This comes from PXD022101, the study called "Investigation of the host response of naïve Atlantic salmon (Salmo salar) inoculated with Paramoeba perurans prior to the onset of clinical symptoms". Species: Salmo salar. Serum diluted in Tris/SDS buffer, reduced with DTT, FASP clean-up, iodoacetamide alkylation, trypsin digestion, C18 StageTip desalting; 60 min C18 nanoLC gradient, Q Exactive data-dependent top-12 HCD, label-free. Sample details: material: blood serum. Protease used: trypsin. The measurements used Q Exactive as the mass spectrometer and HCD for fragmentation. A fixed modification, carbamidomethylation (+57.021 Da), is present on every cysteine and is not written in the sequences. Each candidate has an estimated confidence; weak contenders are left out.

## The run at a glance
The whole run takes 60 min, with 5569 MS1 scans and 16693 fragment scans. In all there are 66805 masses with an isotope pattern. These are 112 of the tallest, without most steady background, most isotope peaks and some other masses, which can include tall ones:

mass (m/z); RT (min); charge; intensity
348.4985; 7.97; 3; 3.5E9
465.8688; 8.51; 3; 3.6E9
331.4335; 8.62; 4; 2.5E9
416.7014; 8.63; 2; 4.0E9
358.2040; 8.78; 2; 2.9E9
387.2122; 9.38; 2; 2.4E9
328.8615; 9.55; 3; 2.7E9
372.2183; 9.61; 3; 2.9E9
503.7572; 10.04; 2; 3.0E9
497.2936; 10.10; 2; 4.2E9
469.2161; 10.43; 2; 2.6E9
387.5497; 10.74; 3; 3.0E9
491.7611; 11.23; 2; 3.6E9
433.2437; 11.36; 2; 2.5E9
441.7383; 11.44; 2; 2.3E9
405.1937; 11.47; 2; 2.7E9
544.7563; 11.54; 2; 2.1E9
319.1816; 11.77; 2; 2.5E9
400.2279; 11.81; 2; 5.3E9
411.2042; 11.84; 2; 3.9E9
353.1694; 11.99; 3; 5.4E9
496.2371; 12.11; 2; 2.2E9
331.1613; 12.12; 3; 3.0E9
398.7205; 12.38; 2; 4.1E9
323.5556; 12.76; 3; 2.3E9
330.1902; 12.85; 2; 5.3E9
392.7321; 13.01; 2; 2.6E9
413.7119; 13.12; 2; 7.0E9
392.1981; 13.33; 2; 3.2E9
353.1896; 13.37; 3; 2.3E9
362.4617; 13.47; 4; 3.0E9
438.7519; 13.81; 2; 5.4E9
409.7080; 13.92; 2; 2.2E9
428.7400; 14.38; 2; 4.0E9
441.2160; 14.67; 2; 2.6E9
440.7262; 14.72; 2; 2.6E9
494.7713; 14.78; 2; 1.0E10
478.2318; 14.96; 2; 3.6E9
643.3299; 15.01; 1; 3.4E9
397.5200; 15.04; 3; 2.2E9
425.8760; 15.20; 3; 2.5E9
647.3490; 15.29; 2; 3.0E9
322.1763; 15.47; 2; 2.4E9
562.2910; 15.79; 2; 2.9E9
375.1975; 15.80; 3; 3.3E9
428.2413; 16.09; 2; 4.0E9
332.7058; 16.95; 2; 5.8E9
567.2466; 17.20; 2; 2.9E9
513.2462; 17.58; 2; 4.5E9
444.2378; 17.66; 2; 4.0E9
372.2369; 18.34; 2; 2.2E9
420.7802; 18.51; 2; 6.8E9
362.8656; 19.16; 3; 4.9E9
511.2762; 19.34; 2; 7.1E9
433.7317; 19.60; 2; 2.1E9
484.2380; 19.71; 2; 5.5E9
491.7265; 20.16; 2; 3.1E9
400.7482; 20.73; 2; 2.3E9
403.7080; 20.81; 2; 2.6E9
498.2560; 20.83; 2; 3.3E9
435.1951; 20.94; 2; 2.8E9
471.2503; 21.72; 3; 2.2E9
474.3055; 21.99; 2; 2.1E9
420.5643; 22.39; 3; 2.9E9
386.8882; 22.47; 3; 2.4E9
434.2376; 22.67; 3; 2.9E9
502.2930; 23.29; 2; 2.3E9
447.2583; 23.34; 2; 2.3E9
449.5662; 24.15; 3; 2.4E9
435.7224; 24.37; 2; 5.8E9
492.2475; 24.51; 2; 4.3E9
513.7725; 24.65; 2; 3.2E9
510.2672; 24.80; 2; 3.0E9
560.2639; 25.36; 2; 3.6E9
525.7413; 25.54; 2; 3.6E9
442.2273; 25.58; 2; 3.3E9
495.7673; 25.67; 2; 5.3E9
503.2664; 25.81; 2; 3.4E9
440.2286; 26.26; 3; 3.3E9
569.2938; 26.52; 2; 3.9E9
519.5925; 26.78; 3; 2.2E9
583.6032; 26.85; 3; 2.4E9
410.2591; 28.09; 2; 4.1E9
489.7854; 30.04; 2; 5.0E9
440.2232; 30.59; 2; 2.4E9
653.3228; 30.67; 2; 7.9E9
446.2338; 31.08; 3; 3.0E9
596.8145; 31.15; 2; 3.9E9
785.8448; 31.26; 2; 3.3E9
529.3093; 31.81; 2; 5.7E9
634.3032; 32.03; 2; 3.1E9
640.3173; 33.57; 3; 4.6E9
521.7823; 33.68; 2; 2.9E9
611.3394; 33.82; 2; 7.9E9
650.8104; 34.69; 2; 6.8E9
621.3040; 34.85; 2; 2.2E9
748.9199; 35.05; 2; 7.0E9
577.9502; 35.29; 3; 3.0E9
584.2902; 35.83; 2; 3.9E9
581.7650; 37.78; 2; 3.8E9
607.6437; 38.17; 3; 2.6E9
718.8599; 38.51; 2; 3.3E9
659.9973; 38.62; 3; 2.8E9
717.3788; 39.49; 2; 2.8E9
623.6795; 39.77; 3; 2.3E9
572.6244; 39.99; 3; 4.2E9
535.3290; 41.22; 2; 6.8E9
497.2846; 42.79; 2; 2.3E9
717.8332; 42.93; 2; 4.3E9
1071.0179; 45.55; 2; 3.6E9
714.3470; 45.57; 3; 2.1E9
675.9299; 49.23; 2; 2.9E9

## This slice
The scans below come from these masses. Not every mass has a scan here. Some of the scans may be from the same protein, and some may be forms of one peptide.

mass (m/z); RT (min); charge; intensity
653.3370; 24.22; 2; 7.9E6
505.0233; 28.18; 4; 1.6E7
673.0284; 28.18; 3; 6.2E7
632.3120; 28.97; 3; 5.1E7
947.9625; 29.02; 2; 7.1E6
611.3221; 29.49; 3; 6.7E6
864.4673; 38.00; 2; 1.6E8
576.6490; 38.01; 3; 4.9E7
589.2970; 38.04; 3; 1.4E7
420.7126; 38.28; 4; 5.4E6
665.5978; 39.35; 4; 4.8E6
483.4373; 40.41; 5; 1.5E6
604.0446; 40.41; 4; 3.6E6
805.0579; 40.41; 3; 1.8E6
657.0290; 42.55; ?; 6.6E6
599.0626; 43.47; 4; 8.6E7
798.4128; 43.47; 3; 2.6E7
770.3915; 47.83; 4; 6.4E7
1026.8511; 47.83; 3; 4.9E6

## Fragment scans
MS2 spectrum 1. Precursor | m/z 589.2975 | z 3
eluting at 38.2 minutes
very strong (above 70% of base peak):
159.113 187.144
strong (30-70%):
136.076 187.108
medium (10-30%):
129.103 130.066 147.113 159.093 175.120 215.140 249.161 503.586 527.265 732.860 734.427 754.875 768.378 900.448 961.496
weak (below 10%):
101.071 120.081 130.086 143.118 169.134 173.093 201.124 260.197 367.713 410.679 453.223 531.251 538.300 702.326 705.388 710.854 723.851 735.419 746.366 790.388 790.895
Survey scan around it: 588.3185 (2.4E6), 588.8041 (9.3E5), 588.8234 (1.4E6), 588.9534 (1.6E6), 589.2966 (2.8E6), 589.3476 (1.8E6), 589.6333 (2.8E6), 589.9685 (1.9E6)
Peak assignments: y1 +R 175.120 | y6 705.388 | y13^2 754.875 | y13^3 503.586 | y14^2 +A 790.388 | y14^3 527.265 | b2 +SV 187.108 | y13-17^2 746.366 | a2 159.113 | immonium Q 101.071 | y14^2 M+1 790.895
Peptide: SVAPLAENLQSQLTTR + a calcium ion in place of two protons (+37.947 Da) (site open)
Probability correct: 40%
Other candidates: none close

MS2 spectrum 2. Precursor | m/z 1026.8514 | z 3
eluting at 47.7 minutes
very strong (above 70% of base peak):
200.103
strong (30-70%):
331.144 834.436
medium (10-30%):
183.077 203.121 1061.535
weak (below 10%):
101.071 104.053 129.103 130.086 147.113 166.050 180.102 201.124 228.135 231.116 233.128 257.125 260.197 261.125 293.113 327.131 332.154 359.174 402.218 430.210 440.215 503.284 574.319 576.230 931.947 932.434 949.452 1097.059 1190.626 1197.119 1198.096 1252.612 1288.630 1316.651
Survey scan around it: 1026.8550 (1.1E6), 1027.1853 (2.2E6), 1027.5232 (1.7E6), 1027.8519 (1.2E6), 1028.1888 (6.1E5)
Peak assignments: y1 +K 147.113 | y2 +L 260.197 | y4 +QD 503.284 | y5 +A 574.319 | y7 +PY 834.436 | y8 +D 949.452 | y10 +KL 1190.626 | y18^2 1061.535 | y19^2 +A 1097.059 | y21^2 +SL 1197.119 | b2 +AQ 200.103 | b3 +M 331.144 | b4 +V 430.210 | b12 1288.630 | y1-18 129.103 | y1-17 130.086 | y8-17 932.434 | y22-17^2 1252.612 | y23-17^2 1316.651 | b2-17 183.077 | a4 402.218 | SL internal 201.124 | MV-28 internal 203.121 | VQ internal 228.135 | MV internal 231.116 | PY-28 internal 233.128 | QQ internal 257.125 | PY internal 261.125 | QMV internal 359.174 | PYAED internal 576.230 | immonium Q 101.071 | immonium M 104.053
Peptide: AQMVQQSLAPYAEDLKDKLDPYAQDLK
Probability correct: 99%
Other candidates: none close

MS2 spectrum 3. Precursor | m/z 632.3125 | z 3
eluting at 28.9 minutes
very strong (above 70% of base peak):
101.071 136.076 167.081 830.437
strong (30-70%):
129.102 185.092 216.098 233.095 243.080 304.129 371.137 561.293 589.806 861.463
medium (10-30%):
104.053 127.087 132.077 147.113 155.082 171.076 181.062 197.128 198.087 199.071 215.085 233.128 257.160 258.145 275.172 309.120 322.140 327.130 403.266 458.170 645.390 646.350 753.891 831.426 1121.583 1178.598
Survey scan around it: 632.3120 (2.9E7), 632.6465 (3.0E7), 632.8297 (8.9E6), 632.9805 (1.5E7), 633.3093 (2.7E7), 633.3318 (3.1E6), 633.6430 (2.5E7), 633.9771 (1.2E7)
Peak assignments: y1 +K 147.113 | y2 +Q 275.172 | y3 +K 403.266 | y5 +EL 645.390 | y7 +TD 861.463 | y9 +PY 1121.583 | y9^2 561.293 | y10 +G 1178.598 | y10^2 589.806 | y11^2 +L 646.350 | y13^2 +SQ 753.891 | y1-18 129.102 | y2-18 257.160 | y2-17 258.145 | b2-18 243.080 | b3-18 371.137 | b4-18 458.170 | a2 233.095 | GP-28 internal 127.087 | GP internal 155.082 | QS-18 internal 198.087 | QS internal 216.098 | immonium Q 101.071 | immonium M 104.053 | immonium Y 136.076
Peptide: EMQSQLGPYTDELKQK
Probability correct: 99%
Other candidates: none close

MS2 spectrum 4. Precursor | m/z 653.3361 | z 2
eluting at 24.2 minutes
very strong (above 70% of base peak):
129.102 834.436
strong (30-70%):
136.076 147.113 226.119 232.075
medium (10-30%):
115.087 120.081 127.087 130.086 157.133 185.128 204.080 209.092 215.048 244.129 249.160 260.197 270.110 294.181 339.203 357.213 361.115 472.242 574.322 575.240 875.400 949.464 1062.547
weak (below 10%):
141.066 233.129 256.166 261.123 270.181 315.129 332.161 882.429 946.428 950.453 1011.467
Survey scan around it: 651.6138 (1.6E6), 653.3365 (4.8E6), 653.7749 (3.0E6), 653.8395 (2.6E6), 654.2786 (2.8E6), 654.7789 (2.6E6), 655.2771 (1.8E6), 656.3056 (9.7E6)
Relative to scan 2, the neutral mass is about 1772.87 Da lighter. The peaks in common include that scan's y1, y2, y5, y7 and y8.
Peak assignments: y1 +K 147.113 | y2 +L 260.197 | y5 +AQD 574.322 | y7 +PY 834.436 | y8 +D 949.464 | y9 +L 1062.547 | b2 +DK 244.129 | b3 +L 357.213 | b4 +D 472.242 | y1-18 129.102 | y1-17 130.086 | b2-18 226.119 | b3-18 339.203 | PY-28 internal 233.129 | PY internal 261.123 | AQD internal 315.129 | PYA internal 332.161 | immonium Y 136.076
Peptide: DKLDPYAQDLK
Probability correct: 99%
Other candidates: none close

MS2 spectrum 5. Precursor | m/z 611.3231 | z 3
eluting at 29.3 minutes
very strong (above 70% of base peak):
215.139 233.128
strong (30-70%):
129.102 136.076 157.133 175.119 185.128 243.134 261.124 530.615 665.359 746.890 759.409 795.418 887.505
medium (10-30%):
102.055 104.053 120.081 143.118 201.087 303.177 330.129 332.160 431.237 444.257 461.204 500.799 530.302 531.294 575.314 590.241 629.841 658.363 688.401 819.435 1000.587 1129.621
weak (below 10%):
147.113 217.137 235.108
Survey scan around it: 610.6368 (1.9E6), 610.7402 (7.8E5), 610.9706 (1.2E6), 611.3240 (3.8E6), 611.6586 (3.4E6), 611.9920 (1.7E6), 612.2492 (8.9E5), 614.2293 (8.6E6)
Peak assignments: y1 +R 175.119 | y2 +Q 303.177 | y3 +Q 431.237 | y4 +V 530.302 | y5 +Q 658.363 | y6 +T 759.409 | y7 +K 887.505 | y7^2 444.257 | y8 +I 1000.587 | y8^2 500.799 | y9 +E 1129.621 | y10^2 +E 629.841 | y11^2 +A 665.359 | y12^2 +Y 746.890 | y13^2 +P 795.418 | y13^3 530.615 | b2 +LE 243.134 | a2 215.139 | AE internal 201.087 | PY-28 internal 233.128 | YA internal 235.108 | PY internal 261.124 | AEE internal 330.129 | PYA internal 332.160 | EPYA internal 461.204 | PYAEE internal 590.241 | immonium E 102.055 | immonium Y 136.076
Peptide: LEPYAEEIKTQVQQR
Probability correct: 99%
Other candidates: none close

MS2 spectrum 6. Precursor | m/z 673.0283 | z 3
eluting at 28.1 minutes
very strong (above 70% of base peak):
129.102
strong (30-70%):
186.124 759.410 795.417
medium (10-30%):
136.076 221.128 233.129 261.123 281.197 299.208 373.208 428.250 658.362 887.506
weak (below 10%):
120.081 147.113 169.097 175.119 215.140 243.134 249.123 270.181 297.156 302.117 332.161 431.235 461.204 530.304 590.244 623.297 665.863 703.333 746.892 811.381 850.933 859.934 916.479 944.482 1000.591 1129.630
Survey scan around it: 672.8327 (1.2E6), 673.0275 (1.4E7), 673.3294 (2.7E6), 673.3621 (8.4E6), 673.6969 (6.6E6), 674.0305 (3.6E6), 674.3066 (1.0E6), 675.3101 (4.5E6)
Relative to scan 5, the neutral mass is about 185.12 Da heavier. The peaks in common include scan 5's y3, y4, y5, y7, y8, y9, y12^2 and y13^2. Moved by the same mass: that scan's b2 to 428.250 (b4 here).
Peak assignments: y1 +R 175.119 | y3 +QQ 431.235 | y4 +V 530.304 | y5 +Q 658.362 | y7 +KT 887.506 | y8 +I 1000.591 | y9 +E 1129.630 | y12^2 +YAE 746.892 | y13^2 +P 795.417 | y14^2 +E 859.934 | y15^2 +L 916.479 | b2 +GK 186.124 | b3 +L 299.208 | b4 +E 428.250 | b7 +PYA 759.410 | y14-18^2 850.933 | b2-17 169.097 | b3-18 281.197 | LE-28 internal 215.140 | PY-28 internal 233.129 | LE internal 243.134 | PY internal 261.123 | PYA internal 332.161 | EPYA internal 461.204 | PYAEE internal 590.244 | PYAEEI internal 703.333 | immonium Y 136.076
Peptide: GKLEPYAEEIKTQVQQR
Probability correct: 99%
Other candidates: none close

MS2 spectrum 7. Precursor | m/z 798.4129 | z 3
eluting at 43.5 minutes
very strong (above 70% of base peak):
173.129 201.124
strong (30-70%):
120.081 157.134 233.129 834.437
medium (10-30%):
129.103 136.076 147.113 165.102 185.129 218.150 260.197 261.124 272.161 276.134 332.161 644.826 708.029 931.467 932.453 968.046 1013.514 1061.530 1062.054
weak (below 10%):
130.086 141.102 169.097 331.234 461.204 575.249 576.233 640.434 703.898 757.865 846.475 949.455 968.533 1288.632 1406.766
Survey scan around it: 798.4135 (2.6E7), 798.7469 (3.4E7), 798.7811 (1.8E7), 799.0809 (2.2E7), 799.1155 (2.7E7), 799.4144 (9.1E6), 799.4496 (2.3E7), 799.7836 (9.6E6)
Compared with scan 2, the neutral mass is about 685.32 Da lighter. The peaks in common include that scan's y1, y2, y7, y8 and y18^2.
Peak assignments: y1 +K 147.113 | y2 +L 260.197 | y7 834.437 | y8 +D 949.455 | y18^2 1061.530 | y18^3 708.029 | b2 +SL 201.124 | b3 +A 272.161 | y1-18 129.103 | y1-17 130.086 | y11-17 1288.632 | y11-17^2 644.826 | a2 173.129 | AP-28 internal 141.102 | LA-28 internal 157.134 | AP internal 169.097 | LA internal 185.129 | PY-28 internal 233.129 | PY internal 261.124 | APY internal 332.161 | PYAE internal 461.204 | PYAQD internal 575.249 | PYAED internal 576.233 | immonium Y 136.076
Peptide: SLAPYAEDLKDKLDPYAQDLK
Probability correct: 90%
Other candidates: none close

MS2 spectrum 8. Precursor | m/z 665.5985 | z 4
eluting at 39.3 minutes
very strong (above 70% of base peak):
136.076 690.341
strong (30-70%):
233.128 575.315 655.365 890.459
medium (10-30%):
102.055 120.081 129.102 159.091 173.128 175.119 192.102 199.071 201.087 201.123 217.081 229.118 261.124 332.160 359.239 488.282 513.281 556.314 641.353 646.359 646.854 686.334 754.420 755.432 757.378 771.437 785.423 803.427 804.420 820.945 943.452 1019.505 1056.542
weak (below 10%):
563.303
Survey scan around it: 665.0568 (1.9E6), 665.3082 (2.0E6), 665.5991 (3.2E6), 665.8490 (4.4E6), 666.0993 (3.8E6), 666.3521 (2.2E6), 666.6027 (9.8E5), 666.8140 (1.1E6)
Peak assignments: y1 +R 175.119 | y3 +AL 359.239 | y4 +E 488.282 | y5 +S 575.315 | y6 +D 690.341 | y7 +L 803.427 | y8 +S 890.459 | y9 +E 1019.505 | b4 513.281 | b6 +QL 754.420 | b9^2 +KQD 563.303 | b11^2 +LA 655.365 | b13^2 +PY 785.423 | b14^2 +A 820.945 | b11-18^2 646.359 | b11-17^2 646.854 | SL-28 internal 173.128 | ES-18 internal 199.071 | AE internal 201.087 | SL internal 201.123 | ES internal 217.081 | VE internal 229.118 | PY-28 internal 233.128 | PY internal 261.124 | APY internal 332.160 | immonium E 102.055 | immonium Y 136.076
Peptide: QRVEQLKQDLAPYAESLDSEALR
Probability correct: 99%
Other candidates: none close
Probable co-eluting peptide: YTEKDAGESGYDNGIIWATWHSR [z=4] - y5 686.334 | y6 757.378 | y7 943.452 | y8 1056.542

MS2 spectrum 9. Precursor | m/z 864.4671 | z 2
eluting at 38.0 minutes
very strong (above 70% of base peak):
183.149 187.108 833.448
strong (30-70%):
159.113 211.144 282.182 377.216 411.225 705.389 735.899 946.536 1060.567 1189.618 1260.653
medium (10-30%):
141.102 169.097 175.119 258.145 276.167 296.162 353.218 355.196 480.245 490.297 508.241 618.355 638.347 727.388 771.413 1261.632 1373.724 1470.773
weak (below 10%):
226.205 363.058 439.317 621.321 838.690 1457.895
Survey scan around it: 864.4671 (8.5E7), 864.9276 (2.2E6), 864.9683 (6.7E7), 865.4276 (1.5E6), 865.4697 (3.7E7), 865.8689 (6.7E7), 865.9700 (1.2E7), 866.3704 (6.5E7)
Peak assignments: y1 +R 175.119 | y2 +T 276.167 | y3 +T 377.216 | y4 +L 490.297 | y5 +Q 618.355 | y6 +S 705.389 | y7 +Q 833.448 | y8 +L 946.536 | y9 +N 1060.567 | y10 +E 1189.618 | y11 +A 1260.653 | y12 +L 1373.724 | y13^2 +P 735.899 | y14^2 +A 771.413 | b2 +SV 187.108 | b3 +A 258.145 | b4 +P 355.196 | y13-17^2 727.388 | b2-18 169.097 | a2 159.113 | PL-28 internal 183.149 | PL internal 211.144 | APL internal 282.182 | APLA internal 353.218 | PLAE internal 411.225 | PLAENL internal 638.347
Peptide: SVAPLAENLQSQLTTR
Probability correct: 99%
Other candidates: none close

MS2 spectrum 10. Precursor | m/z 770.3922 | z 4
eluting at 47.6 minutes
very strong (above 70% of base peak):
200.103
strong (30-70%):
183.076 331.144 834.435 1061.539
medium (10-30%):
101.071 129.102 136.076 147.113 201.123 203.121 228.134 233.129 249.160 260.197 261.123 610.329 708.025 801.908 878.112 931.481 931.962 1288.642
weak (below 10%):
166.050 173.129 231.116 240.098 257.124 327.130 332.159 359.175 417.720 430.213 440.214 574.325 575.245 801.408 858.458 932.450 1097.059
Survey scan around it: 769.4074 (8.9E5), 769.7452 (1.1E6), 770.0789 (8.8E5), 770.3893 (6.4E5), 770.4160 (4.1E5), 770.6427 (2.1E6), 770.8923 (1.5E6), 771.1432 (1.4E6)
Same neutral mass as scan 2, in a different charge state and at about the same time. The peaks in common include scan 2's b4, b12, y1, y2, y5, y7, y18^2 and y19^2.
Peak assignments: y1 +K 147.113 | y2 +L 260.197 | y5 +AQD 574.325 | y7 +PY 834.435 | y7^2 417.720 | y16^2 931.481 | y18^2 +PY 1061.539 | y18^3 708.025 | y19^2 +A 1097.059 | b2 +AQ 200.103 | b3 +M 331.144 | b4 +V 430.213 | b12 1288.642 | y1-18 129.102 | b2-17 183.076 | SL-28 internal 173.129 | SL internal 201.123 | MV-28 internal 203.121 | VQ internal 228.134 | MV internal 231.116 | PY-28 internal 233.129 | QQ internal 257.124 | PY internal 261.123 | APY internal 332.159 | QMV internal 359.175 | PYAQD internal 575.245 | immonium Q 101.071 | immonium Y 136.076
Peptide: AQMVQQSLAPYAEDLKDKLDPYAQDLK
Probability correct: 90%
Other candidates: none close

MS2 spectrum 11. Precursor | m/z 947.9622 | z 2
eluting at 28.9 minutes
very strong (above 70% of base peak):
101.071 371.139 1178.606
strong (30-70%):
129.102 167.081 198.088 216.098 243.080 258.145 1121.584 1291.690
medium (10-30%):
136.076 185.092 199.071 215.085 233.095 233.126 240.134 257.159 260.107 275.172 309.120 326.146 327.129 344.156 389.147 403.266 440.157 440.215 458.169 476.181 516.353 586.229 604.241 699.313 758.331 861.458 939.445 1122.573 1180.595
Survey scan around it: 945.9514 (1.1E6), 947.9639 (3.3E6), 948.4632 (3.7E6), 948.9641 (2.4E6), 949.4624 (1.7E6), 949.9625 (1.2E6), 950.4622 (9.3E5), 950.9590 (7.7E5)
Same neutral mass as scan 3, in a different charge state and at about the same time. Recurring here: scan 3's y2, y3, y9 and y10.
Peak assignments: y2 +QK 275.172 | y3 +K 403.266 | y4 +L 516.353 | y9 1121.584 | y10 +G 1178.606 | y11 +L 1291.690 | b3 +EMQ 389.147 | b4 +S 476.181 | b5 +Q 604.241 | y1-18 129.102 | y2-18 257.159 | y2-17 258.145 | b2-18 243.080 | b3-18 371.139 | b4-18 458.169 | b5-18 586.229 | b6-18 699.313 | a2 233.095 | precursor-17^2 939.445 | QS-18 internal 198.088 | QS internal 216.098 | MQ internal 260.107 | QSQ-18 internal 326.146 | QSQ internal 344.156 | immonium Q 101.071 | immonium Y 136.076
Peptide: EMQSQLGPYTDELKQK
Probability correct: 99%
Other candidates: none close

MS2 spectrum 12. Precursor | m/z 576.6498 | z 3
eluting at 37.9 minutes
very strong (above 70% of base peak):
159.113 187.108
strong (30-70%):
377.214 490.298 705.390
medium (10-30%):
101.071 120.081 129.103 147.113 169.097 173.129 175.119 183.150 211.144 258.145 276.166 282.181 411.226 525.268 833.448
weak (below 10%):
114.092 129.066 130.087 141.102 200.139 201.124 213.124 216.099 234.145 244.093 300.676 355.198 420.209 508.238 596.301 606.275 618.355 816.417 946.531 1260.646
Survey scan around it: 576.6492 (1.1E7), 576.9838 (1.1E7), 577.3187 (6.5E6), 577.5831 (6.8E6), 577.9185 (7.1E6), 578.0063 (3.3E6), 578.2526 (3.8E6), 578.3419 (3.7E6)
Same neutral mass as scan 9, at another charge and at about the same time. Shared peaks include scan 9's y2, y3, y4, y5, y6, y7, y8 and y11.
Peak assignments: y1 +R 175.119 | y2 +T 276.166 | y3 +T 377.214 | y4 +L 490.298 | y5 +Q 618.355 | y6 +S 705.390 | y7 +Q 833.448 | y8 +L 946.531 | y11 +AEN 1260.646 | b2 +SV 187.108 | b3 +A 258.145 | b4 +P 355.198 | y5-18^2 300.676 | y7-17 816.417 | b2-18 169.097 | a2 159.113 | PL-28 internal 183.150 | PL internal 211.144 | QS internal 216.099 | EN internal 244.093 | APL internal 282.181 | PLAE internal 411.226 | PLAEN internal 525.268 | immonium Q 101.071
Peptide: SVAPLAENLQSQLTTR
Probability correct: 99%
Other candidates: none close

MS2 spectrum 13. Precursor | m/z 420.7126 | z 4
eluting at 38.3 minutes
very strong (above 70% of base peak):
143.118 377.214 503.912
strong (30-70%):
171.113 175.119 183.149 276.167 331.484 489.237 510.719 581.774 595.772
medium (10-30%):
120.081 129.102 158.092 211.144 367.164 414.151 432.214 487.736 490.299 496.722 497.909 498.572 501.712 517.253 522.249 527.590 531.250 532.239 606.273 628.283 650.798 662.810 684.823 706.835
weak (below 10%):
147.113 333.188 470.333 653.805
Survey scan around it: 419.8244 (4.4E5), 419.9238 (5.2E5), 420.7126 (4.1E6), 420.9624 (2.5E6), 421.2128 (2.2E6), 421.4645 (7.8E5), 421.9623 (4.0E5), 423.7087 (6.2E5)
Peak assignments: y1 +R 175.119 | y2 +T 276.167 | y3 +T 377.214 | y4 +L 490.299 | y12^2 706.835 | b2 +VA 171.113 | y1-17 158.092 | a2 143.118
Peptide: VAPLAENLQSELTTR and a calcium ion in place of two protons (+37.947 Da), position not fixed by the fragments
Probability correct: 40%
Other candidates: none close

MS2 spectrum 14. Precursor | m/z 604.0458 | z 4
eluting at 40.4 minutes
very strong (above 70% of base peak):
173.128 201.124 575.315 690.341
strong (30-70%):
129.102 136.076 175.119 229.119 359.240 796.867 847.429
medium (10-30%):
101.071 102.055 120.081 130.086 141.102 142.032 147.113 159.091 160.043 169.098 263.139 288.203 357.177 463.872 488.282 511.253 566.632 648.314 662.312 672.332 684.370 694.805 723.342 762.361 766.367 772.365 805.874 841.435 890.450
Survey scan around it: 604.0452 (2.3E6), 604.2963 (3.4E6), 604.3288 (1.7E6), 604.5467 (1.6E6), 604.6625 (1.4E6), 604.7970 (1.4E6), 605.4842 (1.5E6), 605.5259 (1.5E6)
Compared with scan 8, the neutral mass is about 246.21 Da lighter. Shared peaks include scan 8's y1, y3, y4, y5, y6 and y8.
Peak assignments: y1 +R 175.119 | y2 +L 288.203 | y3 +A 359.240 | y4 +E 488.282 | y5 +S 575.315 | y6 +D 690.341 | y8 +SL 890.450 | y12^2 694.805 | b2 +VE 229.119 | b3 +Q 357.177 | b7 841.435 | b13^2 762.361 | b14^2 +S 805.874 | y6-18 672.332 | b14-18^2 796.867 | a2 201.124 | AP-28 internal 141.102 | AP internal 169.098 | immonium Q 101.071 | immonium E 102.055 | immonium Y 136.076
Peptide: VEQLKQDLAPYAESLDSEALR, carrying a potassium ion in place of a proton (+37.956 Da) at an undetermined site
Probability correct: 90%
Other candidates: none close

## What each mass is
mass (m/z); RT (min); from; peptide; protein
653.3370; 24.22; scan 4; DKLDPYAQDLK; Apolipoprotein A-IV-like (A0A1S3RXT5)
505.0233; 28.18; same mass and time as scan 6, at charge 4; GKLEPYAEEIKTQVQQR; Apolipoprotein A-IV-like (A0A1S3RXT5)
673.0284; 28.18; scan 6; GKLEPYAEEIKTQVQQR; Apolipoprotein A-IV-like (A0A1S3RXT5)
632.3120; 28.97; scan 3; EMQSQLGPYTDELKQK; Apolipoprotein A-IV-like (A0A1S3RXT5)
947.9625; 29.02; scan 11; EMQSQLGPYTDELKQK; Apolipoprotein A-IV-like (A0A1S3RXT5)
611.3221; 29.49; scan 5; LEPYAEEIKTQVQQR; Apolipoprotein A-IV-like (A0A1S3RXT5)
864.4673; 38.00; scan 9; SVAPLAENLQSQLTTR; Apolipoprotein A-IV-like (A0A1S3RXT5)
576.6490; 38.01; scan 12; SVAPLAENLQSQLTTR; Apolipoprotein A-IV-like (A0A1S3RXT5)
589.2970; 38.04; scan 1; SVAPLAENLQSQLTTR + a calcium ion in place of two protons (+37.947 Da) (site open) (only a guess); Apolipoprotein A-IV-like (A0A1S3RXT5), if the peptide is right
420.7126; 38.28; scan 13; VAPLAENLQSELTTR and a calcium ion in place of two protons (+37.947 Da), position not fixed by the fragments (only a guess); Apolipoprotein A-IV-like (A0A1S3RXT5) (or a close relative), if the peptide is right
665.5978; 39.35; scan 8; QRVEQLKQDLAPYAESLDSEALR; Apolipoprotein A-IV-like (A0A1S3RXT5)
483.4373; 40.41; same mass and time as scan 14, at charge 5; VEQLKQDLAPYAESLDSEALR with a potassium ion in place of a proton (+37.956 Da); the site is not settled; Apolipoprotein A-IV-like (A0A1S3RXT5)
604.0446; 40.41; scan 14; VEQLKQDLAPYAESLDSEALR plus a potassium ion in place of a proton (+37.956 Da), site not determined; Apolipoprotein A-IV-like (A0A1S3RXT5)
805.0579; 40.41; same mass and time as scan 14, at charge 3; VEQLKQDLAPYAESLDSEALR and a potassium ion in place of a proton (+37.956 Da), position not fixed by the fragments; Apolipoprotein A-IV-like (A0A1S3RXT5)
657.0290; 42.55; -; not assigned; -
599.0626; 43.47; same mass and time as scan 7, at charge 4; SLAPYAEDLKDKLDPYAQDLK; Apolipoprotein A-IV-like (A0A1S3RXT5)
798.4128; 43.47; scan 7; SLAPYAEDLKDKLDPYAQDLK; Apolipoprotein A-IV-like (A0A1S3RXT5)
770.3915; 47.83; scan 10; AQMVQQSLAPYAEDLKDKLDPYAQDLK; Apolipoprotein A-IV-like (A0A1S3RXT5)
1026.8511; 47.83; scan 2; AQMVQQSLAPYAEDLKDKLDPYAQDLK; Apolipoprotein A-IV-like (A0A1S3RXT5)

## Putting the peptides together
- Scans 2, 3, 4, 5, 6, 7, 8, 9, 10, 11, 12 and 14: 9 peptides of Apolipoprotein A-IV-like (LOC106605691, A0A1S3RXT5). These scans cover residues 116-153, 173-188 and 199-241 of its 255 residues. Scans 1 and 13 may belong here too.